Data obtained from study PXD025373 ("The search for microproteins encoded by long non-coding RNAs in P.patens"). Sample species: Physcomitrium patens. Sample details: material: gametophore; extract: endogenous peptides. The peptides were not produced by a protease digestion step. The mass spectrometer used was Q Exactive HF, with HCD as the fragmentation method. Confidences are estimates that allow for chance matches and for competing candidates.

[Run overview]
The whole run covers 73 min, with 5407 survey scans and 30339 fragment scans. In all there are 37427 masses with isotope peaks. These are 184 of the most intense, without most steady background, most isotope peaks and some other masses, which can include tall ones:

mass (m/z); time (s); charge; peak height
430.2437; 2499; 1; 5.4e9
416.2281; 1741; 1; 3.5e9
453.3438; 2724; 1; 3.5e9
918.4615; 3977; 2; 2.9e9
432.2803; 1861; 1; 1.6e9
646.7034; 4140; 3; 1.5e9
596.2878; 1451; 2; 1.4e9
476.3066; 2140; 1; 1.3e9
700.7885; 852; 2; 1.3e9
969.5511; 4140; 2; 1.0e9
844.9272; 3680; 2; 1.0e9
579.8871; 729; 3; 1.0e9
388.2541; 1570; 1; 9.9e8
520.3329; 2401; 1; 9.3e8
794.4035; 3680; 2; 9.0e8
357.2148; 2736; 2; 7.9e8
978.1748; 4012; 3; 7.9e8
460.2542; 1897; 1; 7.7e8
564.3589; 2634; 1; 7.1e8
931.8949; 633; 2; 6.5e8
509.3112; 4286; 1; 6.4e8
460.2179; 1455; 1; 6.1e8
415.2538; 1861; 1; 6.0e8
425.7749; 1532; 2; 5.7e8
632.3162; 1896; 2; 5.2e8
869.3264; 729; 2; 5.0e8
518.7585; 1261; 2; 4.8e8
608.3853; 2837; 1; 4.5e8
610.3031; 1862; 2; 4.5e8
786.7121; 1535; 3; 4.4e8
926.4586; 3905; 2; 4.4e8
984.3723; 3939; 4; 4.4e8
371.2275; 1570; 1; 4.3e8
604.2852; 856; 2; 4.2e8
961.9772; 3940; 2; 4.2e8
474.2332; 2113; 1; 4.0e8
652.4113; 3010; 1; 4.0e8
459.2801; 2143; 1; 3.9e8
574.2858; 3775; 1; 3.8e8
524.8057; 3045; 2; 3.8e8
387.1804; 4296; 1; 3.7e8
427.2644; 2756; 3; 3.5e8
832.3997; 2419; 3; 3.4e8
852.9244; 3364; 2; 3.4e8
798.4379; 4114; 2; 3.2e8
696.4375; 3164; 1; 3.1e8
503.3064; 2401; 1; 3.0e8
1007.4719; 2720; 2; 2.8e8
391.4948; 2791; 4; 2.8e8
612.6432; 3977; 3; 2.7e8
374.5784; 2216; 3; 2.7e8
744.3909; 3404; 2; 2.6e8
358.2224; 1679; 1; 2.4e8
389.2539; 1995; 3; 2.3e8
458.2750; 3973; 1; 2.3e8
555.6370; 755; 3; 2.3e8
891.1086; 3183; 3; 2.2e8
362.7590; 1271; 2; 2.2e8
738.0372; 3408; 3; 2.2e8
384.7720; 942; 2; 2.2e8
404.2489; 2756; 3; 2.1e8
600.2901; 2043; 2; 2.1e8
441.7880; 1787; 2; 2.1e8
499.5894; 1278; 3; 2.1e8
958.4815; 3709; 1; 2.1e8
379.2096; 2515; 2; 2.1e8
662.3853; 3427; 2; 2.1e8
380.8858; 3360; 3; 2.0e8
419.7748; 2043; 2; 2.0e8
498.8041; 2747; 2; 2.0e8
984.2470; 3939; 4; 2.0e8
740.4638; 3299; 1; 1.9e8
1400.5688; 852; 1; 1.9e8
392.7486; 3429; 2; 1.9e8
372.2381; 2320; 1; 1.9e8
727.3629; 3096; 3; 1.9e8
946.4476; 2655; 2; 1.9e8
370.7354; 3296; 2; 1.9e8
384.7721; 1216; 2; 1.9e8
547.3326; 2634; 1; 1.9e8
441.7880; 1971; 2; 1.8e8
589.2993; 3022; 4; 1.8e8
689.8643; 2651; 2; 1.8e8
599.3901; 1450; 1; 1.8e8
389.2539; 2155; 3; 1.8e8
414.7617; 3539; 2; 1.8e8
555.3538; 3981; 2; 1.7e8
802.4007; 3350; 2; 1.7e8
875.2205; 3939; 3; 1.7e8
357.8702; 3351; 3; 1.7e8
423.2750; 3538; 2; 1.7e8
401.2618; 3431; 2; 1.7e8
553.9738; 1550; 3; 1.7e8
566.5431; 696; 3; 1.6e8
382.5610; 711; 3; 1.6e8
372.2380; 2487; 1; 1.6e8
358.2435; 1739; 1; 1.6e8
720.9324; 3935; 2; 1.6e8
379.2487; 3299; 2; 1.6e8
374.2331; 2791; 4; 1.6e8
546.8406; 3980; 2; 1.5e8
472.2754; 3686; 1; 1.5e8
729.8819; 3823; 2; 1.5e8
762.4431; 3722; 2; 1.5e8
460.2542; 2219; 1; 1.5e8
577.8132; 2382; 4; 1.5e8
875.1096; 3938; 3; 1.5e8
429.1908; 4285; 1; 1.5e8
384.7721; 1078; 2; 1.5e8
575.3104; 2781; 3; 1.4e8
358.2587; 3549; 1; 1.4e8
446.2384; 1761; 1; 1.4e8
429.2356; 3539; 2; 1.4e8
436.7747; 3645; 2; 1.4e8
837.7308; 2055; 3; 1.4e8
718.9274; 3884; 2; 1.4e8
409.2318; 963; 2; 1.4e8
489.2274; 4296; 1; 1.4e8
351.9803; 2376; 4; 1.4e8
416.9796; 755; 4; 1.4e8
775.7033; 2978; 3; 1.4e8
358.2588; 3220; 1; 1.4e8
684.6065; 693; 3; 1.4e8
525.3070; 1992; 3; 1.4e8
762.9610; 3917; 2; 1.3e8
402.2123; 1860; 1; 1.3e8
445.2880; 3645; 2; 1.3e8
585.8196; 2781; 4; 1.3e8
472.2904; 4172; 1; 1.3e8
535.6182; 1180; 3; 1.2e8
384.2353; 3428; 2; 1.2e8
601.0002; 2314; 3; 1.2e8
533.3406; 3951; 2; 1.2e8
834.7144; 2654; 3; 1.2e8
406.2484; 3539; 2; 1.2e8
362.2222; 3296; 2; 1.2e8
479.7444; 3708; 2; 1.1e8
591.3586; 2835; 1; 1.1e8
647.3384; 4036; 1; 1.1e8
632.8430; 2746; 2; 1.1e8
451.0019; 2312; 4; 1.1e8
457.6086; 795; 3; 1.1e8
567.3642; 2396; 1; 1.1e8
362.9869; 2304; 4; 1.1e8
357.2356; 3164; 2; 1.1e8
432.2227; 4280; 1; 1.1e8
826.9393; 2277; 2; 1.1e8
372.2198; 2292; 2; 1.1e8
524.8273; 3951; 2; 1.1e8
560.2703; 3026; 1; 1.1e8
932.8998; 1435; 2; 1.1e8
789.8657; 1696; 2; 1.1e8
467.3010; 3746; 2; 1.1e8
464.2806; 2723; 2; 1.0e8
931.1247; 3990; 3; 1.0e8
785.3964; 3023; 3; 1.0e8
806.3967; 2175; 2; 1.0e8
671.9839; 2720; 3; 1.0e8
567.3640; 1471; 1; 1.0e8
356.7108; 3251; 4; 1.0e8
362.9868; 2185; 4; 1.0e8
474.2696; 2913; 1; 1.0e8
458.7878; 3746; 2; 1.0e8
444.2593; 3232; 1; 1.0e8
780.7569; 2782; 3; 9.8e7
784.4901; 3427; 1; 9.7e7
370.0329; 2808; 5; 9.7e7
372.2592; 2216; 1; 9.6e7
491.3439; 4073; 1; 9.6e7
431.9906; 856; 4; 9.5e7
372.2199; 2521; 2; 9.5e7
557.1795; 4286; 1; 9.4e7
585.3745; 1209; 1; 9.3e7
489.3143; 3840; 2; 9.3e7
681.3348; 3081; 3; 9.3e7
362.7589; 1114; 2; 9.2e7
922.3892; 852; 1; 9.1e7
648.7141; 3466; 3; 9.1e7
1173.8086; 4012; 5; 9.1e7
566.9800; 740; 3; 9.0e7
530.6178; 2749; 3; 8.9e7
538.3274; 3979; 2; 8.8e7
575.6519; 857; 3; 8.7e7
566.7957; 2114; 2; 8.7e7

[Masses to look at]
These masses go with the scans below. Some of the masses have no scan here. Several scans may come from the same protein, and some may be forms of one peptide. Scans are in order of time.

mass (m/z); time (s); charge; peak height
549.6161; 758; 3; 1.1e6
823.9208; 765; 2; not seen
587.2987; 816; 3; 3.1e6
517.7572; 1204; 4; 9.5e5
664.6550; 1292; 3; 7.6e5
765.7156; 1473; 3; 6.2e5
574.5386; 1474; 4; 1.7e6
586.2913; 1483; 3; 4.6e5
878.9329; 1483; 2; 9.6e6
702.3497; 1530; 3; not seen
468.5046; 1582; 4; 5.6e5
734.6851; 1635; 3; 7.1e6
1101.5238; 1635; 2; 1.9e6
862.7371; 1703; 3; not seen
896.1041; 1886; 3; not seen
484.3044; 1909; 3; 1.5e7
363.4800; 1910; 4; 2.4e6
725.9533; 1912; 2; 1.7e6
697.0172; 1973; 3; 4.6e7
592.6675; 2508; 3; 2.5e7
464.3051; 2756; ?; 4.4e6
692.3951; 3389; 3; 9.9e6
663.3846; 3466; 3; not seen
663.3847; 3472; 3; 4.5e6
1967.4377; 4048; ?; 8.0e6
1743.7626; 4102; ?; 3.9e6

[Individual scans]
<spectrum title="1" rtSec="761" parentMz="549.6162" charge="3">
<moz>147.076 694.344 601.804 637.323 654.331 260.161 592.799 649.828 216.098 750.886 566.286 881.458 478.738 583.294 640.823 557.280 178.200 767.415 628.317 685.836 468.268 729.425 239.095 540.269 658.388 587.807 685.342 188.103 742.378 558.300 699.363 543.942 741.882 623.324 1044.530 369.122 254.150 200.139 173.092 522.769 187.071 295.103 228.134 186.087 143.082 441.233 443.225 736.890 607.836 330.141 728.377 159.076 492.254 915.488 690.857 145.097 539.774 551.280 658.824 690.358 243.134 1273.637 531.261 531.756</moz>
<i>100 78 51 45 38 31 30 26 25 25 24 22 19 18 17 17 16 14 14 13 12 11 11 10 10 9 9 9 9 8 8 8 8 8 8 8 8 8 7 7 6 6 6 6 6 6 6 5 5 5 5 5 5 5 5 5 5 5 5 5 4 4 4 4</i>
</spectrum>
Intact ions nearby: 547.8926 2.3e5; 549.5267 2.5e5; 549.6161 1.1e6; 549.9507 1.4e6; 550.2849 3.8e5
Call: ATKSKAAAGEESAANLQ [firm]
What each peak is: internal AA (143.082) | a2 (145.097) | y1 (147.076) | internal SA (159.076) | b2 (173.092) | internal AN (186.087) | internal GE (187.071) | internal KA (200.139) | internal NL (228.134) | y2-NH3 (243.134) | y2 (260.161) | y15^3+ (492.254) | b11^2+ (522.769) | precursor-NH3^3+ (543.942) | b12-H2O^2+ (557.280) | b12^2+ (566.286) | b13-H2O^2+ (592.799) | b13^2+ (601.804) | b14-H2O^2+ (628.317) | b14^2+ (637.323) | b7 (658.388) | b15-H2O^2+ (685.342) | b15-NH3^2+ (685.836) | b15^2+ (694.344) | b8 (729.425) | b16-H2O^2+ (741.882) | b16-NH3^2+ (742.378) | b16^2+ (750.886) | b10 (915.488) | b11 (1044.530) | b14 (1273.637)

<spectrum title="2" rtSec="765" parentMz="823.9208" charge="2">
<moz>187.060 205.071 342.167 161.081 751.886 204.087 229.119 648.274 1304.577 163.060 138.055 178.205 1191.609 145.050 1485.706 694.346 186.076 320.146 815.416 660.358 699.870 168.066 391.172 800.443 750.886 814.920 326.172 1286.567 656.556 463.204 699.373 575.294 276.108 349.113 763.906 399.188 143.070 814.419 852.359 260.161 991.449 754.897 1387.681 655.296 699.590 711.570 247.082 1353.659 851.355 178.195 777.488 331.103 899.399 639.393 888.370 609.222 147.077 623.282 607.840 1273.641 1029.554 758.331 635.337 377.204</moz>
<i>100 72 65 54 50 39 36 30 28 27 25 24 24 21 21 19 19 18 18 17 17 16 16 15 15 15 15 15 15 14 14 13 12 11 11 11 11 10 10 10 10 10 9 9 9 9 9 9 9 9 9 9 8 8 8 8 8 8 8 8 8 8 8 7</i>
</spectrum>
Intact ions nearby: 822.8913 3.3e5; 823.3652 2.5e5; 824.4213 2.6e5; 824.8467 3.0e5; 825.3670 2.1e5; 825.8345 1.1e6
The same neutral mass as scan 1, at another charge and at about the same time. Shared peaks include scan 1's b14, b15^2+, b16^2+, y1 and y2.
Call: ATKSKAAAGEESAANLQ [tentative]
What each peak is: y1 (147.077) | y2 (260.161) | b15^2+ (694.346) | b16^2+ (750.886) | precursor-H2O^2+ (814.920) | precursor-NH3^2+ (815.416) | b14 (1273.641) | b15 (1387.681)

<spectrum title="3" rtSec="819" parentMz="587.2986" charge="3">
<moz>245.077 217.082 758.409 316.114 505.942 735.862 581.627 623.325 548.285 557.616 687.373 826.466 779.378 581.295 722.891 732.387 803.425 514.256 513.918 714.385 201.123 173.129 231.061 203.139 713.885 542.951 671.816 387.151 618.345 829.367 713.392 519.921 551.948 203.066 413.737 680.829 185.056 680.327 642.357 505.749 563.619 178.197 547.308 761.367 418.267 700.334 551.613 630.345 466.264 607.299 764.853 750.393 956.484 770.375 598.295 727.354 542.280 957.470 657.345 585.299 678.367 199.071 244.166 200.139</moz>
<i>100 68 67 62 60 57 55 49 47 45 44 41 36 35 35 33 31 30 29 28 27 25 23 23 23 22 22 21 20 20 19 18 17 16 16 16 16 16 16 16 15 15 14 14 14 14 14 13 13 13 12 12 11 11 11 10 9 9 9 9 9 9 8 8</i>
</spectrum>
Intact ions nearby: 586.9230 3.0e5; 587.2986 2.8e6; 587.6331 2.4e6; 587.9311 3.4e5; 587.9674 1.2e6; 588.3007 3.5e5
Call: DEAAKAQDKANAEKSLA [firm]
What each peak is: internal AK (200.139) | y4-NH3^2+ (201.123) | y2 (203.139) | a2 (217.082) | b2 (245.077) | b3 (316.114) | b4 (387.151) | y4 (418.267) | y9^2+ (466.264) | b10-H2O^2+ (505.749) | y15^3+ (505.942) | y5 (547.308) | precursor-H2O^3+ (581.295) | precursor-NH3^3+ (581.627) | b12^2+ (607.299) | y6 (618.345) | y12^2+ (623.325) | b13^2+ (671.816) | y13-H2O^2+ (678.367) | y13^2+ (687.373) | y14-H2O^2+ (713.885) | y14-H2O^2+ 13C (714.385) | y14^2+ (722.891) | b14-NH3^2+ (727.354) | y7 (732.387) | b14^2+ (735.862) | y15^2+ (758.409) | b15-H2O^2+ (770.375) | b15^2+ (779.378) | y8 (803.425) | b8 (829.367) | b9 (957.470)

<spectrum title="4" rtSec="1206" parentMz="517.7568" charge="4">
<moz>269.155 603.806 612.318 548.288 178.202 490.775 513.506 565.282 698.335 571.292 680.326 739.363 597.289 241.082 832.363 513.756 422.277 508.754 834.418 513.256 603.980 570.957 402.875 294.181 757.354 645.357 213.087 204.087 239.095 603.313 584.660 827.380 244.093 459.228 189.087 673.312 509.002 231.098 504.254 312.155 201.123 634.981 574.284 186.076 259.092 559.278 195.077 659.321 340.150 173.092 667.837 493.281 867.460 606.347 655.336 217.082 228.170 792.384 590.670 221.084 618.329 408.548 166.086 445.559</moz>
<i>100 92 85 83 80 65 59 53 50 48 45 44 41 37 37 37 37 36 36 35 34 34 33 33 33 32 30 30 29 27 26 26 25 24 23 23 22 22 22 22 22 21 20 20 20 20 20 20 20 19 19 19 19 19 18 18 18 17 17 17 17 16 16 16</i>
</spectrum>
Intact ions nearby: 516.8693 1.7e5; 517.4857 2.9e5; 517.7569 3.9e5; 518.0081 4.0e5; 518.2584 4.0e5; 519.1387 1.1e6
Call: EEVKETEQDIKSDDKKF [firm]
What each peak is: y1 (166.086) | internal VK (228.170) | a2 (231.098) | b2-H2O (241.082) | internal QD (244.093) | b2 (259.092) | y4^2+ (269.155) | y2 (294.181) | b3-H2O (340.150) | y10^3+ (408.548) | y3 (422.277) | y8^2+ (490.775) | precursor-H2O^4+ (513.256) | precursor-NH3^4+ (513.506) | precursor-NH3^4+ 13C (513.756) | y9^2+ (548.288) | y14^3+ (570.957) | y14^3+ 13C (571.292) | b5-H2O (597.289) | y10-H2O^2+ (603.313) | y10-NH3^2+ (603.806) | y15^3+ (603.980) | y10^2+ (612.318) | b16^3+ (634.981) | y11-H2O^2+ (667.837) | b6-H2O (698.335) | y6 (739.363) | b13-H2O^2+ (757.354) | b7-H2O (827.380) | y7 (867.460)

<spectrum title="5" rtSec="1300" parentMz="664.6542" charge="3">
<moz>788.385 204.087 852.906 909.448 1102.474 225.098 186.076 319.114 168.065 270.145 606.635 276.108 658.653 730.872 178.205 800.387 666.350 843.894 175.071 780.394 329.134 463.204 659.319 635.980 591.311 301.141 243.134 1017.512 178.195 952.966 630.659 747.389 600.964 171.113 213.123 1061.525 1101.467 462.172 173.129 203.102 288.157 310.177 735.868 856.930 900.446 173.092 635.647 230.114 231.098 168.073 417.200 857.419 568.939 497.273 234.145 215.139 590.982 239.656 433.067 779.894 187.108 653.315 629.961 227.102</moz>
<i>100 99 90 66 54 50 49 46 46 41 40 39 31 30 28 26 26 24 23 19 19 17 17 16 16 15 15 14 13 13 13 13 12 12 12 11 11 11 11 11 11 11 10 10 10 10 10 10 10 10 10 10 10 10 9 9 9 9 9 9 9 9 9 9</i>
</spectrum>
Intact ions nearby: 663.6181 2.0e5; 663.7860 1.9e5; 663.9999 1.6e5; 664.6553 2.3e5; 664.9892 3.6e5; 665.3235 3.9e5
Call: SSLEDEAAKAQDKANAEKS [firm]
What each peak is: y3-H2O^2+ (173.092) | b2 (175.071) | y2 (234.145) | b3-H2O (270.145) | b3 (288.157) | b4 (417.200) | y16^3+ (568.939) | y17^3+ (606.635) | y18^3+ (635.647) | y18^3+ 13C (635.980) | precursor-H2O^3+ (658.653) | y13^2+ (666.350) | y14^2+ (730.872) | y15^2+ (788.385) | y16-H2O^2+ (843.894) | y16^2+ (852.906) | y17-H2O^2+ (900.446) | y17^2+ (909.448) | y18^2+ (952.966) | y10 (1061.525)

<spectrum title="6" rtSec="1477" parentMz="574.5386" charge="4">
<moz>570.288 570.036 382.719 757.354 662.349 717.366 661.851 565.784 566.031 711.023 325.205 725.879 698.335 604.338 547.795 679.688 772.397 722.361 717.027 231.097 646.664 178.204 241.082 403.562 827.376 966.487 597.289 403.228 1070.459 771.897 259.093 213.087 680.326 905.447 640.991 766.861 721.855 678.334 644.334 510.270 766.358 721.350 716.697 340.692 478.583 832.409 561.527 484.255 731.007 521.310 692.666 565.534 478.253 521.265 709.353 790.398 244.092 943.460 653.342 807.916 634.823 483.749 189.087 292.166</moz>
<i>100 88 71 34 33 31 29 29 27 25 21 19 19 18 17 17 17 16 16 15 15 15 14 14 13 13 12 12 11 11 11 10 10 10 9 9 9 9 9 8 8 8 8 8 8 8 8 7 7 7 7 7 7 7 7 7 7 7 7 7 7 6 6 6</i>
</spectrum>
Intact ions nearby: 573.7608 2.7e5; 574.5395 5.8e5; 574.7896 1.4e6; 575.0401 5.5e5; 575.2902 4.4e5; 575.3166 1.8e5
Relative to scan 4, this peptide measures about 227.13 Da heavier. Shared peaks include scan 4's b2. Shifted by that mass, divided by the ion's charge: scan 4's y2 to 521.310 (y4 here), y4^2+ to 382.719 (y6^2+ here), y6 to 966.487 (y8 here), y8^2+ to 604.338 (y10^2+ here), y9^2+ to 661.851 (y11^2+ here).
Call: EEVKETEQDIKSDDKKFVQ [firm]
What each peak is: a2 (231.097) | b2-H2O (241.082) | internal QD (244.092) | b2 (259.093) | y5^2+ (325.205) | y6^2+ (382.719) | y10^3+ (403.228) | y10^3+ 13C (403.562) | y8^2+ (483.749) | y12^3+ (484.255) | y4 (521.310) | y9^2+ (547.795) | precursor-H2O^4+ (570.036) | precursor-NH3^4+ (570.288) | b5-H2O (597.289) | y10^2+ (604.338) | y16^3+ (646.664) | y11-NH3^2+ (653.342) | y11^2+ (661.851) | y11^2+ 13C (662.349) | y17^3+ (679.688) | b6-H2O (698.335) | b18^3+ (717.027) | y12-NH3^2+ (717.366) | y12^2+ (725.879) | b13-H2O^2+ (757.354) | b13^2+ (766.358) | b13^2+ 13C (766.861) | y13^2+ (790.398) | b7-H2O (827.376) | y14-NH3^2+ (832.409) | y15^2+ (905.447) | b16-NH3^2+ (943.460) | y8 (966.487) | b9-H2O (1070.459)

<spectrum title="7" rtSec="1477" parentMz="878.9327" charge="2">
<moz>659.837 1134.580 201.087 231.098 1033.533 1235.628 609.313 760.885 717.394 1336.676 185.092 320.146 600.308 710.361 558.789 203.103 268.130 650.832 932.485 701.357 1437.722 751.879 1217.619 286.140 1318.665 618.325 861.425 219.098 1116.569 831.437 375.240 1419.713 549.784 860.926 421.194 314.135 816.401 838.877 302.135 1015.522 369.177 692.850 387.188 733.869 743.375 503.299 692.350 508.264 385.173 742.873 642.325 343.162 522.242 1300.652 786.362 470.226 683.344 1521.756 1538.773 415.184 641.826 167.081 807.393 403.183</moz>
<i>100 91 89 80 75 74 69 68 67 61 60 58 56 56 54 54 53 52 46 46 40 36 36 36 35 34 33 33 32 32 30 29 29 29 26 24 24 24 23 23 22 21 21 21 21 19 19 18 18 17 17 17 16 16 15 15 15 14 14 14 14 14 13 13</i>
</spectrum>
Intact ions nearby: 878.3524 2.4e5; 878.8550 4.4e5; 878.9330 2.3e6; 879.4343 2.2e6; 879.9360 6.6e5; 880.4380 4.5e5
Call: KFVQDVNTTTTTTTEA [firm]
What each peak is: internal TT-H2O (185.092) | y2-H2O (201.087) | internal TT (203.103) | y2 (219.098) | internal TE (231.098) | y3-H2O (302.135) | y3 (320.146) | internal VQD (343.162) | b3 (375.240) | y4-H2O (403.183) | y4 (421.194) | b4 (503.299) | b9-H2O^2+ (508.264) | y5 (522.242) | b10-H2O^2+ (558.789) | b11-H2O^2+ (609.313) | b5 (618.325) | b12-H2O^2+ (659.837) | b13-H2O^2+ (710.361) | b6 (717.394) | b14-H2O^2+ (760.885) | b7 (831.437) | b8 (932.485) | b9-H2O (1015.522) | b9 (1033.533) | b10-H2O (1116.569) | b10 (1134.580) | b11-H2O (1217.619) | b11 (1235.628) | b12-H2O (1318.665) | b12 (1336.676) | b13-H2O (1419.713) | b13 (1437.722) | b14-NH3 (1521.756) | b14 (1538.773)

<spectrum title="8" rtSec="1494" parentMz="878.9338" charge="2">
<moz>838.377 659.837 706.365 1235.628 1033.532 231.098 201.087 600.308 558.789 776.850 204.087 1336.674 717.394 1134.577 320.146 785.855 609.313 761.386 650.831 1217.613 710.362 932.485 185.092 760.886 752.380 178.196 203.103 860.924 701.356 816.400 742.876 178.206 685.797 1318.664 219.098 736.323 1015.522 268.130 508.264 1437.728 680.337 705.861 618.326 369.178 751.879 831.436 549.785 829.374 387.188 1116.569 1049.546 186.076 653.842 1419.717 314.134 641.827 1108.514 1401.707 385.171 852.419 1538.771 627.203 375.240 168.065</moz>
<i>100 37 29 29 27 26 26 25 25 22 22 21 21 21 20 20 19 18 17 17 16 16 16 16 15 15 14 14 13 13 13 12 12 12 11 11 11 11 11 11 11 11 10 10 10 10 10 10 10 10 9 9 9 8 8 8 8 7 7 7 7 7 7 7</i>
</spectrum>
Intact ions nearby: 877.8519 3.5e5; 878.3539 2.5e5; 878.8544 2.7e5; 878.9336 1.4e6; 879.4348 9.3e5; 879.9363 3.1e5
The same precursor as scan 7 and at about the same time. Shared peaks include scan 7's b9, b10, b11, b12, b13, b14, y2 and y3.
Call: KFVQDVNTTTTTTTEA [firm]
What each peak is: internal TT-H2O (185.092) | y2-H2O (201.087) | internal TT (203.103) | y2 (219.098) | internal TE (231.098) | y3 (320.146) | b3 (375.240) | b9-H2O^2+ (508.264) | b10-H2O^2+ (558.789) | b11-H2O^2+ (609.313) | b5 (618.326) | b12-H2O^2+ (659.837) | b13-H2O^2+ (710.362) | b6 (717.394) | b14-H2O^2+ (760.886) | b14-H2O^2+ 13C (761.386) | b7 (831.436) | b8 (932.485) | b9-H2O (1015.522) | b9 (1033.532) | b10-H2O (1116.569) | b10 (1134.577) | b11-H2O (1217.613) | b11 (1235.628) | b12-H2O (1318.664) | b12 (1336.674) | b13-H2O (1419.717) | b13 (1437.728) | b14 (1538.771)

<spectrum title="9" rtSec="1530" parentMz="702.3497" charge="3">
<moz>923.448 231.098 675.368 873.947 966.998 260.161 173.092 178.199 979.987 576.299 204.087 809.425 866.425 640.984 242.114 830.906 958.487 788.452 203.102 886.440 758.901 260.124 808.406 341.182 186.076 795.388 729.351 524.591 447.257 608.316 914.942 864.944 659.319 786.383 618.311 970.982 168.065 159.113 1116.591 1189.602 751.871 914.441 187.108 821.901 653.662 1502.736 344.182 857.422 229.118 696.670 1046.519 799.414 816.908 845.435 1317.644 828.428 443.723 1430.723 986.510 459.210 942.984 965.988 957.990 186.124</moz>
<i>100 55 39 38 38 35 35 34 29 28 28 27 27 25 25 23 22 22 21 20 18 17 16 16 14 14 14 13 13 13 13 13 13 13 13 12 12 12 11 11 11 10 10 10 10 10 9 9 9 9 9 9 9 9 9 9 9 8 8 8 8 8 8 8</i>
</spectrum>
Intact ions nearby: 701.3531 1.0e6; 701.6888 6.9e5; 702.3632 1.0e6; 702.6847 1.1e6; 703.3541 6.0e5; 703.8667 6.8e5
Compared with scan 1, this peptide measures about 458.20 Da heavier. The peaks in common include scan 1's y2. Shifted by that mass, divided by the ion's charge: that scan's b7 to 1116.591 (b11 here), b11 to 1502.736 (b15 here), b11^2+ to 751.871 (b15^2+ here), b12^2+ to 795.388 (b16^2+ here), b13^2+ to 830.906 (b17^2+ here).
Call: TELDATKSKAAAGEESAANLQ [firm]
What each peak is: a2 (203.102) | b2 (231.098) | y2 (260.161) | b3 (344.182) | b4 (459.210) | precursor-NH3^3+ (696.670) | b15^2+ (751.871) | b16-H2O^2+ (786.383) | b16^2+ (795.388) | b17-H2O^2+ (821.901) | b17^2+ (830.906) | b18-H2O^2+ (857.422) | b18^2+ (866.425) | b19-H2O^2+ (914.441) | b19-H2O^2+ 13C (914.942) | b19^2+ (923.448) | b20-H2O^2+ (970.982) | b20^2+ (979.987) | b11 (1116.591) | b15 (1502.736)
Apparently also in the isolation window: TASVETAQKTDNALVEKSVN (3+), giving b2 (173.092) | b3 (260.124) | y4 (447.257) | y5 (576.299) | y6 (675.368) | y7 (788.452) | y11 (1189.602) | b14 (1430.723)

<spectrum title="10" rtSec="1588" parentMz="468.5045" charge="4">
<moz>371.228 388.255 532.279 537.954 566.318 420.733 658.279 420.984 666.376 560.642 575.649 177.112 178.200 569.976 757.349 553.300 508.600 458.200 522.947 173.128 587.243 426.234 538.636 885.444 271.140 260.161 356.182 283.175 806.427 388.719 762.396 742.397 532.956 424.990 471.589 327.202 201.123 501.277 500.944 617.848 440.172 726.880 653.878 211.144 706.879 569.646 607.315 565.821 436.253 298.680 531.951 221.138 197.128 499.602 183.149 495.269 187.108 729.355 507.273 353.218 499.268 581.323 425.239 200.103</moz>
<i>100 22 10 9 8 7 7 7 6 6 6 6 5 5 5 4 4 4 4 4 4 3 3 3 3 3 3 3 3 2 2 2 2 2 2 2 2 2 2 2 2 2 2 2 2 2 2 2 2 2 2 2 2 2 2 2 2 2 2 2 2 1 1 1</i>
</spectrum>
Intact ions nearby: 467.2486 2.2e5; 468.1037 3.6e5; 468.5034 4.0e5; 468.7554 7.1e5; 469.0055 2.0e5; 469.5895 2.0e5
Call: GREDEAVKKAEKAAQLQ [firm]
What each peak is: y2 (260.161) | internal AAQ (271.140) | y8-H2O^2+ (420.733) | b4 (458.200) | b13^3+ (471.589) | b14^3+ (495.269) | b9^2+ (507.273) | b15^3+ (537.954) | y15^3+ (553.300) | b16^3+ (575.649) | b5 (587.243) | b11^2+ (607.315) | b6 (658.279) | b13^2+ (706.879) | a7 (729.355) | b14^2+ (742.397) | b7 (757.349) | b15^2+ (806.427) | b8 (885.444)

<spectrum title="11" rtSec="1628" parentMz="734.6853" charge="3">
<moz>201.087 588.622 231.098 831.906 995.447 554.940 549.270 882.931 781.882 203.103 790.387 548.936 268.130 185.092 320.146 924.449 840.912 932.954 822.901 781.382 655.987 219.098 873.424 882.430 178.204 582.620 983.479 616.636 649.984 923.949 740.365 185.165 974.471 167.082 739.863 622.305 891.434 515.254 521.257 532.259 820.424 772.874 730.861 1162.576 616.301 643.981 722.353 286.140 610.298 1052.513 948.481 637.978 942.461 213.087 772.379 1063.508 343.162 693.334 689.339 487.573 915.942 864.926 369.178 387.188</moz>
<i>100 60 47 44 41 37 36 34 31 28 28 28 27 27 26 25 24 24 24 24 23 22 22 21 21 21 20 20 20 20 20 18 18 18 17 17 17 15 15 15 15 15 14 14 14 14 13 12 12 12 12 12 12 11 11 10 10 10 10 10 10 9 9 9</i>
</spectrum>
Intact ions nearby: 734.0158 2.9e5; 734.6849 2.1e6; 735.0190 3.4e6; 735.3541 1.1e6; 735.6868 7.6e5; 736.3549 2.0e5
Against scan 8, the neutral mass is about 445.18 Da heavier. The peaks in common include scan 8's y2 and y3. Shifted by that mass: scan 8's b3 to 820.424 (b7 here), b5 to 1063.508 (b9 here), b6 to 1162.576 (b10 here).
Call: SDDKKFVQDVNTTTTTTTEA [firm]
What each peak is: y2-H2O (201.087) | y2 (219.098) | y3 (320.146) | internal VQD (343.162) | b9^2+ (532.259) | b12^2+ (689.339) | b13-H2O^2+ (730.861) | b13^2+ (739.863) | b13^2+ 13C (740.365) | b14-H2O^2+ (781.382) | b14-H2O^2+ 13C (781.882) | b14^2+ (790.387) | b7 (820.424) | b15-H2O^2+ (831.906) | b15^2+ (840.912) | b16-H2O^2+ (882.430) | b16-H2O^2+ 13C (882.931) | b16^2+ (891.434) | b17-H2O^2+ (932.954) | b8 (948.481) | b18-H2O^2+ (983.479) | b9 (1063.508) | b10 (1162.576)

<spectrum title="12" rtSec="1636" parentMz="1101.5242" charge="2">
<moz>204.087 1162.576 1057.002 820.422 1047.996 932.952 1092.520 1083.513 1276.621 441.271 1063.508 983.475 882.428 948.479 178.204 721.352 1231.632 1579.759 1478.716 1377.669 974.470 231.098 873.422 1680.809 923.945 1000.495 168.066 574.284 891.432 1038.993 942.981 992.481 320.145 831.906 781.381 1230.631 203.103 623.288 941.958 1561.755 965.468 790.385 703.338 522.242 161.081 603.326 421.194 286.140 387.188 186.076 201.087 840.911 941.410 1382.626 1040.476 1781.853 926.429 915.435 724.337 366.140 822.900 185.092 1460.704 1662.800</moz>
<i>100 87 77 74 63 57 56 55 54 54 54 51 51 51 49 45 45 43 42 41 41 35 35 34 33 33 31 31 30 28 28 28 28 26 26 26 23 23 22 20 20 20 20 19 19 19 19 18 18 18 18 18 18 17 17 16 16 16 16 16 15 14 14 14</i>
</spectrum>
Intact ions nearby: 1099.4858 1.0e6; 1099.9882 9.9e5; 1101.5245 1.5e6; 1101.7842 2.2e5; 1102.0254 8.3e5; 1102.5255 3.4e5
Same neutral mass as scan 11, at another charge and at about the same time. Shared peaks include that scan's b7, b8, b9, b10, b14^2+, b15^2+, b16^2+ and y3.
Call: SDDKKFVQDVNTTTTTTTEA [firm]
What each peak is: internal TT-H2O (185.092) | y2-H2O (201.087) | internal TT (203.103) | internal TE (231.098) | y3 (320.145) | y4 (421.194) | y5 (522.242) | b5 (574.284) | y6 (623.288) | b6-H2O (703.338) | b6 (721.352) | y7 (724.337) | b14-H2O^2+ (781.381) | b14^2+ (790.385) | b7 (820.422) | b15-H2O^2+ (831.906) | b15^2+ (840.911) | b16-H2O^2+ (882.428) | b16^2+ (891.432) | y9 (926.429) | b17-H2O^2+ (932.952) | b17^2+ (941.958) | y17^2+ (942.981) | b8 (948.479) | b18-H2O^2+ (983.475) | b18^2+ (992.481) | y18^2+ (1000.495) | y10 (1040.476) | b19-H2O^2+ (1047.996) | b19^2+ (1057.002) | b9 (1063.508) | precursor-H2O^2+ (1092.520) | b10 (1162.576) | b11 (1276.621) | b12 (1377.669) | y13 (1382.626) | b13-H2O (1460.704) | b13 (1478.716) | b14-H2O (1561.755) | b14 (1579.759) | b15-H2O (1662.800) | b15 (1680.809) | b16 (1781.853)

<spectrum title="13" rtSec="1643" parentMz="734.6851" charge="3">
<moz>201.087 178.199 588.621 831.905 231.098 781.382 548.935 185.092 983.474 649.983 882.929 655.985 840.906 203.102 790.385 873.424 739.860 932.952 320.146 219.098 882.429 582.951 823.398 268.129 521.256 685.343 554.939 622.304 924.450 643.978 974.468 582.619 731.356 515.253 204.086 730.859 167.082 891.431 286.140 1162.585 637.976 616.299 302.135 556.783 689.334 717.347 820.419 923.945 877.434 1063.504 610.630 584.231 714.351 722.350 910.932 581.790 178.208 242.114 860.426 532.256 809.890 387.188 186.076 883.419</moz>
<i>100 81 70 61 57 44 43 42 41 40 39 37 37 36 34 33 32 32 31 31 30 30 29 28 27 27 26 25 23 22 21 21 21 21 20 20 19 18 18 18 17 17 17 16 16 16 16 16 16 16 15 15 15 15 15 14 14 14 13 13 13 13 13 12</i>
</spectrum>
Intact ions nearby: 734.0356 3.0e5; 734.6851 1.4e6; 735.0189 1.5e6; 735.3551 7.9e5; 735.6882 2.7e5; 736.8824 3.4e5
Same neutral mass as scan 12, in a different charge state and at about the same time. Shared peaks include scan 12's b7, b9, b14^2+, b15^2+, b16^2+ and y3.
Call: SDDKKFVQDVNTTTTTTTEA [firm]
What each peak is: y2-H2O (201.087) | y2 (219.098) | y3-H2O (302.135) | y3 (320.146) | b9^2+ (532.256) | b10^2+ (581.790) | b12^2+ (689.334) | b13-H2O^2+ (730.859) | b13-H2O^2+ 13C (731.356) | b13^2+ (739.860) | b14-H2O^2+ (781.382) | b14^2+ (790.385) | b7 (820.419) | b15-H2O^2+ (831.905) | b15^2+ (840.906) | b16-H2O^2+ (882.429) | b16-H2O^2+ 13C (882.929) | b16^2+ (891.431) | b17-H2O^2+ (932.952) | b18-H2O^2+ (983.474) | b9 (1063.504)

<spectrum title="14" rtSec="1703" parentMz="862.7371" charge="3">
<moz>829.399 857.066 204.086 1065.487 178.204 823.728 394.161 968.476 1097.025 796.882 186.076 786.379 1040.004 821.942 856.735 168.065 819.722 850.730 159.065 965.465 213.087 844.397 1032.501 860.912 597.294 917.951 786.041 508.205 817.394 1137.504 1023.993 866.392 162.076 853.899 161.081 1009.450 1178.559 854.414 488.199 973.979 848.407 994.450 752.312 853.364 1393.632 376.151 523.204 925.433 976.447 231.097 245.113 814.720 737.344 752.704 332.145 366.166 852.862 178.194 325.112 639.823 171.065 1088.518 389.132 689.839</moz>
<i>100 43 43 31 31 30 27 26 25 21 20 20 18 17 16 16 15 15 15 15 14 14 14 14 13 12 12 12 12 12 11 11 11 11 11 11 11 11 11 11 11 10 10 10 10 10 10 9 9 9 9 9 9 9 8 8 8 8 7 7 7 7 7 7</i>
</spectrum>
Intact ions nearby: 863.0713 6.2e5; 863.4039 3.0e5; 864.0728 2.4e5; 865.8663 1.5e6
Call: none found

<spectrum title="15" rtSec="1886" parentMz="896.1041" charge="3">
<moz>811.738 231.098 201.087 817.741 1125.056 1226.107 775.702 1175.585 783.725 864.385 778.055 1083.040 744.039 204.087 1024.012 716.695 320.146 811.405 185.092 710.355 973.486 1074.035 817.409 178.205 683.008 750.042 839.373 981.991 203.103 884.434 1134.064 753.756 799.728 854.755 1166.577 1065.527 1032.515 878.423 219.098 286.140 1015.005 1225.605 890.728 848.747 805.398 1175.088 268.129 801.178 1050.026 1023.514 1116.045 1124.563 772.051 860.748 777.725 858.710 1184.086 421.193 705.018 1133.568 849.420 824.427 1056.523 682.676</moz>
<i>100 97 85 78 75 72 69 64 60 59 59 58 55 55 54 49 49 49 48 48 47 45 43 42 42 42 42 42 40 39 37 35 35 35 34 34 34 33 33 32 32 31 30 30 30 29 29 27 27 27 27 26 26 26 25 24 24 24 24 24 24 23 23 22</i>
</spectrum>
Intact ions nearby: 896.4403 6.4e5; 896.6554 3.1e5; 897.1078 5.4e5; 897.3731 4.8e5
Relative to scan 11, the neutral mass is about 484.26 Da heavier. Recurring here: that scan's y2 and y3. Moved by the same mass, divided by the ion's charge: scan 11's b13^2+ to 981.991 (b17^2+ here), b14^2+ to 1032.515 (b18^2+ here), b15^2+ to 1083.040 (b19^2+ here), b16^2+ to 1133.568 (b20^2+ here).
Call: QDIKSDDKKFVQDVNTTTTTTTEA [good]
What each peak is: y2-H2O (201.087) | y2 (219.098) | y3 (320.146) | y4 (421.193) | b17-NH3^2+ (973.486) | b17^2+ (981.991) | b18-H2O^2+ (1023.514) | b18-NH3^2+ (1024.012) | b18^2+ (1032.515) | b19-H2O^2+ (1074.035) | b19^2+ (1083.040) | b20-H2O^2+ (1124.563) | b20-NH3^2+ (1125.056) | b20^2+ (1133.568) | b20^2+ 13C (1134.064) | b21-H2O^2+ (1175.088) | b21-NH3^2+ (1175.585) | b21^2+ (1184.086) | b22-H2O^2+ (1225.605) | b22-NH3^2+ (1226.107)

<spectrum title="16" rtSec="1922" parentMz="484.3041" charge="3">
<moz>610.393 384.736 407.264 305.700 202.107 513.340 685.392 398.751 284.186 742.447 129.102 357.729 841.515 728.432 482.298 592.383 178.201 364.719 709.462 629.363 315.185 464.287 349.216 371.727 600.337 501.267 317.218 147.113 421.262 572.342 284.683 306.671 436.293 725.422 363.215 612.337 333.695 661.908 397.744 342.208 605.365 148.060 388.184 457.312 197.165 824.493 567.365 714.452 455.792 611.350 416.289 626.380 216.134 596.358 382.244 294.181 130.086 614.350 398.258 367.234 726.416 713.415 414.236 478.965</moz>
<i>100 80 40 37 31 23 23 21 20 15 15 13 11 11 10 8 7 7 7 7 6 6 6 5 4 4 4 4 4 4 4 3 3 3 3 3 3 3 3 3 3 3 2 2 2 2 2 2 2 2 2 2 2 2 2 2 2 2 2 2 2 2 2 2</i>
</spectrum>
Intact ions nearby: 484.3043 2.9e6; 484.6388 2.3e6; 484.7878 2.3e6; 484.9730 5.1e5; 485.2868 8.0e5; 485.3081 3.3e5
Call: KISKGDIVPPVGLK [firm]
What each peak is: y1-H2O (129.102) | y1-NH3 (130.086) | y1 (147.113) | internal SK (216.134) | internal VPP (294.181) | y6^2+ (305.700) | b6-NH3^2+ (306.671) | b6^2+ (315.185) | y3 (317.218) | b7-NH3^2+ (363.215) | internal PVGL (367.234) | b7^2+ (371.727) | internal SKGD (388.184) | internal IVPP (407.264) | internal KGDI (414.236) | y4 (416.289) | b8^2+ (421.262) | b4 (457.312) | internal PPVGL (464.287) | y5 (513.340) | b12^2+ (596.358) | y12^2+ (605.365) | y6 (610.393) | b6-H2O (611.350) | b6-NH3 (612.337) | b6 (629.363) | y13^2+ (661.908) | y7 (709.462) | a7 (714.452) | b7-NH3 (725.422) | b7 (742.447) | b8-NH3 (824.493) | b8 (841.515)

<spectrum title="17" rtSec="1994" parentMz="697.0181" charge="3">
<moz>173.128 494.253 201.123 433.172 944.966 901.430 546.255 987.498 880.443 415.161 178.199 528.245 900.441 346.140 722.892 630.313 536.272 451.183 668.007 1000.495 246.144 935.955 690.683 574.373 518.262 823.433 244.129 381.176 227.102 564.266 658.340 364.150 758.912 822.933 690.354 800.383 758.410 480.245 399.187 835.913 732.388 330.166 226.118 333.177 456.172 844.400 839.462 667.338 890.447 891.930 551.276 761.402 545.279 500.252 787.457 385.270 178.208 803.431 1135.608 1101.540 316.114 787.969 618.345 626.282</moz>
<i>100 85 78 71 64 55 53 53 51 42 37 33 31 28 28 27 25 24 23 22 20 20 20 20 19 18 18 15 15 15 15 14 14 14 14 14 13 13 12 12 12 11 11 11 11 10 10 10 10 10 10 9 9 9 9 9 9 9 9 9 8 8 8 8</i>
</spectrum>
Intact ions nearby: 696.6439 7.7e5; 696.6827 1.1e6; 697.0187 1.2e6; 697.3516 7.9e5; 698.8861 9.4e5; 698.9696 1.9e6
Against scan 3, this peptide measures about 329.16 Da heavier. Recurring here: scan 3's y6, y7, y8, y14^2+ and y15^2+. Shifted by that mass, divided by the ion's charge: scan 3's b14^2+ to 900.441 (b17^2+ here).
Call: SLEDEAAKAQDKANAEKSLA [firm]
What each peak is: a2 (173.128) | b2 (201.123) | internal DEA (316.114) | b3 (330.166) | y6 (618.345) | y18^3+ (630.313) | y19^3+ (668.007) | y14^2+ (722.892) | y7 (732.388) | y15^2+ (758.410) | y15^2+ 13C (758.912) | y8 (803.431) | y16^2+ (822.933) | y16^2+ 13C (823.433) | b8 (844.400) | y17^2+ (880.443) | b17-NH3^2+ (891.930) | b17^2+ (900.441) | y18-H2O^2+ (935.955) | y18^2+ (944.966) | b19^2+ (1000.495)

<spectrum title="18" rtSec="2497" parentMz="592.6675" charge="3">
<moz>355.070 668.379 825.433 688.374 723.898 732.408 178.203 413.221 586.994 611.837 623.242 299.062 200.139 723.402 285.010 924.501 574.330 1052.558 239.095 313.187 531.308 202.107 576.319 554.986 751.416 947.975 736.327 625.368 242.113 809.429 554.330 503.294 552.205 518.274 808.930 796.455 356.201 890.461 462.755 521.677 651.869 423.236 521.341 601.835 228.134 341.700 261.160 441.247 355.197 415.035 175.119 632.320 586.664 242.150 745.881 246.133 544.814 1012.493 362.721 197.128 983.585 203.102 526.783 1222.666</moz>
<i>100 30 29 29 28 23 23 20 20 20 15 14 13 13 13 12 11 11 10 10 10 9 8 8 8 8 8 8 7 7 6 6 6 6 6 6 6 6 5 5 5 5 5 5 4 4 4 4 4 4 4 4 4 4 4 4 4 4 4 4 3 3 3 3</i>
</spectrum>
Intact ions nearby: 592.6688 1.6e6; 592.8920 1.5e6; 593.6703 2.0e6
Call: (+42.01)-AAKQLAVQVHNAGGTLR [firm]
What each peak is: y1 (175.119) | internal AK (200.139) | internal VQ (228.134) | internal QL (242.150) | b3 (313.187) | b7^2+ (362.721) | y8^2+ (413.221) | b4-H2O (423.236) | b4 (441.247) | y9^2+ (462.755) | y5 (503.294) | y10-NH3^2+ (518.274) | y10^2+ (526.783) | y15^3+ (531.308) | b10^2+ (544.814) | b5 (554.330) | y16^3+ (554.986) | y6 (574.330) | y11^2+ (576.319) | precursor-H2O^3+ (586.664) | precursor-NH3^3+ (586.994) | b11^2+ (601.835) | y12^2+ (611.837) | b6 (625.368) | y13^2+ (668.379) | y7 (688.374) | y14-H2O^2+ (723.402) | y14-NH3^2+ (723.898) | y14^2+ (732.408) | y15^2+ (796.455) | y8 (825.433) | y9 (924.501) | y10 (1052.558) | y12 (1222.666)

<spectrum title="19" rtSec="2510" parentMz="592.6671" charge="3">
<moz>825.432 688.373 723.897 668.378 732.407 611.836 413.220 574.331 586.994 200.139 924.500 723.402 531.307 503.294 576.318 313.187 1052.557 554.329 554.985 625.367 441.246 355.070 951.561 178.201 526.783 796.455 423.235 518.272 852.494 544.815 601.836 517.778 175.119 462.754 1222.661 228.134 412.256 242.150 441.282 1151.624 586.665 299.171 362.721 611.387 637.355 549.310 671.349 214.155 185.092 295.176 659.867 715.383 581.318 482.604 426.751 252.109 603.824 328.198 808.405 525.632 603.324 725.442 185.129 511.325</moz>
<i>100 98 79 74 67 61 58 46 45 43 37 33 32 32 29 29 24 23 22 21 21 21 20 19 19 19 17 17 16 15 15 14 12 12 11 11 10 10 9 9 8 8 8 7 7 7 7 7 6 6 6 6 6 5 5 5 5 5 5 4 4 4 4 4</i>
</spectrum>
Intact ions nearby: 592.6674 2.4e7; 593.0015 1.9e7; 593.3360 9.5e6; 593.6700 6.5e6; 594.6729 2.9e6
The same precursor as scan 18 and at about the same time. The peaks in common include that scan's y11^2+, y12, y12^2+, y13^2+, y14^2+, y15^2+, y15^3+ and y16^3+.
Call: (+42.01)-AAKQLAVQVHNAGGTLR [firm]
What each peak is: y1 (175.119) | b2 (185.092) | internal LA (185.129) | internal AK (200.139) | internal QL-CO (214.155) | internal VQ (228.134) | internal QL (242.150) | internal HN (252.109) | b3-H2O (295.176) | internal AVQ (299.171) | b3 (313.187) | internal AKQ (328.198) | b7^2+ (362.721) | internal QLAV (412.256) | y8^2+ (413.220) | b4-H2O (423.235) | b8^2+ (426.751) | b4 (441.246) | internal AKQL (441.282) | y9^2+ (462.754) | y5 (503.294) | y10-H2O^2+ (517.778) | y10-NH3^2+ (518.272) | y10^2+ (526.783) | y15^3+ (531.307) | b10^2+ (544.815) | b5 (554.329) | y16^3+ (554.985) | y6 (574.331) | y11^2+ (576.318) | precursor-H2O^3+ (586.665) | precursor-NH3^3+ (586.994) | b11^2+ (601.836) | y12-NH3^2+ (603.324) | y12-NH3^2+ 13C (603.824) | y12^2+ (611.836) | b6 (625.367) | b12^2+ (637.355) | y13-NH3^2+ (659.867) | y13^2+ (668.378) | y7-NH3 (671.349) | y7 (688.373) | y14-H2O^2+ (723.402) | y14-NH3^2+ (723.897) | y14^2+ (732.407) | y15^2+ (796.455) | y8-NH3 (808.405) | y8 (825.432) | b8 (852.494) | y9 (924.500) | b9 (951.561) | y10 (1052.557) | y11 (1151.624) | y12 (1222.661)

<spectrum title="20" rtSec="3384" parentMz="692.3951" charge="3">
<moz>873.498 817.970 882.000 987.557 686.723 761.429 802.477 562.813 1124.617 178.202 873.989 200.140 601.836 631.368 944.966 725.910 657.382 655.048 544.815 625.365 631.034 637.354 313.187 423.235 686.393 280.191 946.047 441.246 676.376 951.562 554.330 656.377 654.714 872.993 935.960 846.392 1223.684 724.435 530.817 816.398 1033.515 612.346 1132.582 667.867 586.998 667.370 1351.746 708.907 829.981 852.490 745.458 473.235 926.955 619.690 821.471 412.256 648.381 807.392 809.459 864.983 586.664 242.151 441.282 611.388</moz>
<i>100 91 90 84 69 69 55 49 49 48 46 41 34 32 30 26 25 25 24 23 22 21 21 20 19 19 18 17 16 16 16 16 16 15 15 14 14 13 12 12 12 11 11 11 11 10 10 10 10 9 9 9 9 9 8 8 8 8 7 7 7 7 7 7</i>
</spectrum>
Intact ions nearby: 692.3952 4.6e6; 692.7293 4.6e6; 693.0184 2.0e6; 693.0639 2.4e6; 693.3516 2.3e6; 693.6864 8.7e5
Relative to scan 18, this peptide measures about 299.18 Da heavier. Recurring here: that scan's b3, b4, b5, b6, b10^2+ and b11^2+. Shifted by that mass, divided by the ion's charge: scan 18's y5 to 802.477 (y8 here), y7 to 987.557 (y10 here), y8 to 1124.617 (y11 here), y8^2+ to 562.813 (y11^2+ here), y9 to 1223.684 (y12 here).
Call: (+42.01)-AAKQLAVQVHNAGGTLRVLS [firm]
What each peak is: internal AK (200.140) | internal QL (242.151) | b3 (313.187) | internal QLAV (412.256) | b4-H2O (423.235) | b4 (441.246) | internal AKQL (441.282) | b10^2+ (544.815) | b5 (554.330) | y11^2+ (562.813) | b11^2+ (601.836) | y12^2+ (612.346) | b6 (625.365) | y18^3+ (631.034) | y18^3+ 13C (631.368) | b12^2+ (637.354) | y19^3+ (654.714) | y19^3+ 13C (655.048) | y13-H2O^2+ (667.370) | y13-NH3^2+ (667.867) | y13^2+ (676.376) | precursor-H2O^3+ (686.393) | precursor-NH3^3+ (686.723) | b7 (724.435) | y14^2+ (725.910) | y7 (745.458) | y15^2+ (761.429) | y8 (802.477) | y16-NH3^2+ (809.459) | y16^2+ (817.970) | b8 (852.490) | y17-H2O^2+ (872.993) | y17^2+ (882.000) | y18^2+ (946.047) | b9 (951.562) | y10 (987.557) | y11 (1124.617) | y12 (1223.684) | y13 (1351.746)

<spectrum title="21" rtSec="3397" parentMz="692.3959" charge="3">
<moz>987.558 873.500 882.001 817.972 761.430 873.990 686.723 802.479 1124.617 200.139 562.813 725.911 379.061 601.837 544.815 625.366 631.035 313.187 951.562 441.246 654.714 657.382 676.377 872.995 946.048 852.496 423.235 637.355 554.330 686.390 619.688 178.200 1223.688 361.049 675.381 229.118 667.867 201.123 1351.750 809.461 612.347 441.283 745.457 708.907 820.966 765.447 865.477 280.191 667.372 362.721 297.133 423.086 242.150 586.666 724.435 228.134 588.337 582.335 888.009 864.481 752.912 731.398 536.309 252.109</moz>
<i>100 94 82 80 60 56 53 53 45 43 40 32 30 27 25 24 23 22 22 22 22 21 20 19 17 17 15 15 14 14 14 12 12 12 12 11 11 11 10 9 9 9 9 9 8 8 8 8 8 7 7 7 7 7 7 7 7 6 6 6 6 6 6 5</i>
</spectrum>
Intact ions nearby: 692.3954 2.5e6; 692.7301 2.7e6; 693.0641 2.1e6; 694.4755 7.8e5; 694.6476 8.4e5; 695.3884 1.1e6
Same precursor as scan 20 and at about the same time. Recurring here: scan 20's y13^2+, y14^2+, y15^2+, y16^2+, y17^2+, y18^2+, y18^3+ and y19^3+.
Call: (+42.01)-AAKQLAVQVHNAGGTLRVLS [firm]
What each peak is: internal AK (200.139) | y2-H2O (201.123) | internal VQ (228.134) | internal QL (242.150) | internal HN (252.109) | b3 (313.187) | b7^2+ (362.721) | b4-H2O (423.235) | b4 (441.246) | internal AKQL (441.283) | b10^2+ (544.815) | b5 (554.330) | y11^2+ (562.813) | y17^3+ (588.337) | b11^2+ (601.837) | y12^2+ (612.347) | b6 (625.366) | y18^3+ (631.035) | b12^2+ (637.355) | y19^3+ (654.714) | y13-H2O^2+ (667.372) | y13-NH3^2+ (667.867) | y13^2+ (676.377) | precursor-H2O^3+ (686.390) | precursor-NH3^3+ (686.723) | b7 (724.435) | y14^2+ (725.911) | y7 (745.457) | y15-NH3^2+ (752.912) | y15^2+ (761.430) | y8 (802.479) | y16-NH3^2+ (809.461) | y16^2+ (817.972) | b8 (852.496) | y17-H2O^2+ (872.995) | y17^2+ (882.001) | y18^2+ (946.048) | b9 (951.562) | y10 (987.558) | y11 (1124.617) | y12 (1223.688) | y13 (1351.750)

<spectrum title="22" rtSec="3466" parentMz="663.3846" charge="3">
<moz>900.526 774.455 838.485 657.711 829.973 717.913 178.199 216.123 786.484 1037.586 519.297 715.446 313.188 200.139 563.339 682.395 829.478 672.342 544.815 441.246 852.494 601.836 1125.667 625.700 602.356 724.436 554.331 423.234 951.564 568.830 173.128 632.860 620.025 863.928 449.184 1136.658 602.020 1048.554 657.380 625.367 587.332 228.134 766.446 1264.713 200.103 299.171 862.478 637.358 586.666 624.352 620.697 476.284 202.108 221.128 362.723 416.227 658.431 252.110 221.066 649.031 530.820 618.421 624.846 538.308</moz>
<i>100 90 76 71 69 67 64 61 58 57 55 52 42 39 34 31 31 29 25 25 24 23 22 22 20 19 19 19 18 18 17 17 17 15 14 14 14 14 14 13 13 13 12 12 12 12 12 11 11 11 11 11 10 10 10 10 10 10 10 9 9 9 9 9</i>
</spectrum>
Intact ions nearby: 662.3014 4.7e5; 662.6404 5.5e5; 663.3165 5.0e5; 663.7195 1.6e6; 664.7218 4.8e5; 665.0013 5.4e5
Against scan 20, this peptide measures about 87.03 Da lighter. Shared peaks include scan 20's b5, b6, b7, b8, b9, b10^2+, b11^2+ and b12^2+. Moved by the same mass, divided by the ion's charge: scan 20's y7 to 658.431 (y6 here), y8 to 715.446 (y7 here), y10 to 900.526 (y9 here), y11 to 1037.586 (y10 here), y11^2+ to 519.297 (y10^2+ here).
Call: (+42.01)-AAKQLAVQVHNAGGTLRVL [firm]
What each peak is: internal AK (200.139) | b4^2+ (221.128) | internal VQ (228.134) | internal HN (252.110) | internal AVQ (299.171) | b3 (313.188) | b7^2+ (362.723) | b4-H2O (423.234) | b4 (441.246) | b9^2+ (476.284) | y10^2+ (519.297) | b10^2+ (544.815) | b5 (554.331) | y11^2+ (568.830) | b11^2+ (601.836) | y17^3+ (602.020) | y17^3+ 13C (602.356) | y12-NH3^2+ (624.352) | b6 (625.367) | y18^3+ (625.700) | y12^2+ (632.860) | b12^2+ (637.358) | precursor-H2O^3+ (657.380) | precursor-NH3^3+ (657.711) | y6 (658.431) | y13^2+ (682.395) | y7 (715.446) | y14^2+ (717.913) | b7 (724.436) | y15^2+ (774.455) | y8 (786.484) | y16-H2O^2+ (829.478) | y16-NH3^2+ (829.973) | y16^2+ (838.485) | b8 (852.494) | y9 (900.526) | b9 (951.564) | y10 (1037.586) | y11 (1136.658) | y12 (1264.713)

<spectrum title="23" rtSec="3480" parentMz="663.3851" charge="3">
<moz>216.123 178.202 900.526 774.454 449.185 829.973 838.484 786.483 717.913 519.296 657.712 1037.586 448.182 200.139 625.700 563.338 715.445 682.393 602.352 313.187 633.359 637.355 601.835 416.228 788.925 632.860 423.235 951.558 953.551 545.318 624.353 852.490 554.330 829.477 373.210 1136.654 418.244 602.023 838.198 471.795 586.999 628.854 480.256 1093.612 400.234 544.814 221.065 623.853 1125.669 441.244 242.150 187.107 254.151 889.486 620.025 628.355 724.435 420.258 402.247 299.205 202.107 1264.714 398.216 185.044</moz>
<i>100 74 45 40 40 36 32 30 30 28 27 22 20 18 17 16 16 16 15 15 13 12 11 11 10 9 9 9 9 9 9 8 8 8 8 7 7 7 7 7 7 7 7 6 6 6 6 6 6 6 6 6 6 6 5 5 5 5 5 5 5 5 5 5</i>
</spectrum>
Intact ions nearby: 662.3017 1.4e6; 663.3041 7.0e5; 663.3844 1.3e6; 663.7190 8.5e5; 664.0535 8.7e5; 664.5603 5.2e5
Same precursor as scan 22 and at about the same time. Shared peaks include that scan's y12, y12^2+, y13^2+, y14^2+, y15^2+, y16^2+, y17^3+ and y18^3+.
Call: (+42.01)-AAKQLAVQVHNAGGTLRVL [firm]
What each peak is: internal AK (200.139) | internal QL (242.150) | b3 (313.187) | b4-H2O (423.235) | b4 (441.244) | y10^2+ (519.296) | b10^2+ (544.814) | b5 (554.330) | b11^2+ (601.835) | y17^3+ (602.023) | y12-H2O^2+ (623.853) | y12-H2O^2+ 13C (624.353) | y18^3+ (625.700) | b12-H2O^2+ (628.355) | b12-H2O^2+ 13C (628.854) | y12^2+ (632.860) | y12^2+ 13C (633.359) | b12^2+ (637.355) | precursor-NH3^3+ (657.712) | y13^2+ (682.393) | y7 (715.445) | y14^2+ (717.913) | b7 (724.435) | y15^2+ (774.454) | y8 (786.483) | y16-H2O^2+ (829.477) | y16-NH3^2+ (829.973) | y16^2+ (838.484) | b8 (852.490) | y9 (900.526) | b9 (951.558) | y10 (1037.586) | y11 (1136.654) | y12 (1264.714)

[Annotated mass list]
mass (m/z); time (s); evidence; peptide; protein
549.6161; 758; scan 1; ATKSKAAAGEESAANLQ; Uncharacterized protein (A0A2K1JGM8)
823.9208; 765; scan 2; ATKSKAAAGEESAANLQ (uncertain); Uncharacterized protein (A0A2K1JGM8), if the peptide is right
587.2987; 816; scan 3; DEAAKAQDKANAEKSLA; Uncharacterized protein (A0A2K1JGM8)
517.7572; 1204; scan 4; EEVKETEQDIKSDDKKF; Uncharacterized protein (A0A2K1JGM8)
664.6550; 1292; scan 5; SSLEDEAAKAQDKANAEKS; Uncharacterized protein (A0A2K1JGM8)
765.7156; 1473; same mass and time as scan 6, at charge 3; EEVKETEQDIKSDDKKFVQ; Uncharacterized protein (A0A2K1JGM8)
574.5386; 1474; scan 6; EEVKETEQDIKSDDKKFVQ; Uncharacterized protein (A0A2K1JGM8)
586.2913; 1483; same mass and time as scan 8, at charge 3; KFVQDVNTTTTTTTEA; Uncharacterized protein (A0A2K1JGM8)
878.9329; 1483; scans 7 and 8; KFVQDVNTTTTTTTEA; Uncharacterized protein (A0A2K1JGM8)
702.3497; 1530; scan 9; TELDATKSKAAAGEESAANLQ; Uncharacterized protein (A0A2K1JGM8)
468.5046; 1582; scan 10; GREDEAVKKAEKAAQLQ; Uncharacterized protein (A0A2K1JGM8)
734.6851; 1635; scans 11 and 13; SDDKKFVQDVNTTTTTTTEA; Uncharacterized protein (A0A2K1JGM8)
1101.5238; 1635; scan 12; SDDKKFVQDVNTTTTTTTEA; Uncharacterized protein (A0A2K1JGM8)
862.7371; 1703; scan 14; unlabelled; -
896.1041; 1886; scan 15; QDIKSDDKKFVQDVNTTTTTTTEA; Uncharacterized protein (A0A2K1JGM8)
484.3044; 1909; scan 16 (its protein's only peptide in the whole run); KISKGDIVPPVGLK; thioredoxin-dependent peroxiredoxin (A0A2K1JX47) (rests on one peptide)
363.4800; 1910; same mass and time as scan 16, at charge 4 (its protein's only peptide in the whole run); KISKGDIVPPVGLK; thioredoxin-dependent peroxiredoxin (A0A2K1JX47) (rests on one peptide)
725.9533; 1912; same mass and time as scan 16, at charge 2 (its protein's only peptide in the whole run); KISKGDIVPPVGLK; thioredoxin-dependent peroxiredoxin (A0A2K1JX47) (rests on one peptide)
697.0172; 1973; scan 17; SLEDEAAKAQDKANAEKSLA; Uncharacterized protein (A0A2K1JGM8)
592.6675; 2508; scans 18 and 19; (+42.01)-AAKQLAVQVHNAGGTLR; glycerate dehydrogenase (A9RE03)
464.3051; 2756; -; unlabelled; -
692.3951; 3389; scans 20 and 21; (+42.01)-AAKQLAVQVHNAGGTLRVLS; glycerate dehydrogenase (A9RE03)
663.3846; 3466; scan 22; (+42.01)-AAKQLAVQVHNAGGTLRVL; glycerate dehydrogenase (A9RE03)
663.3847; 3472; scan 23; (+42.01)-AAKQLAVQVHNAGGTLRVL; glycerate dehydrogenase (A9RE03)
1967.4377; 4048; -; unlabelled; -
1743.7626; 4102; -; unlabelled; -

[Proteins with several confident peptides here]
- Scans 1, 3, 4, 5, 6, 7, 8, 9, 10, 11, 12, 13, 15 and 17: 11 peptides of Uncharacterized protein (LOC112291213, A0A2K1JGM8). These scans cover residues 406-447 and 539-586 of its 586 residues. Scan 2 may belong here too.
- Scans 18, 19, 20, 21, 22 and 23: 3 peptides of glycerate dehydrogenase (LOC112294925, A9RE03). These scans cover residues 2-21 of its 385 residues.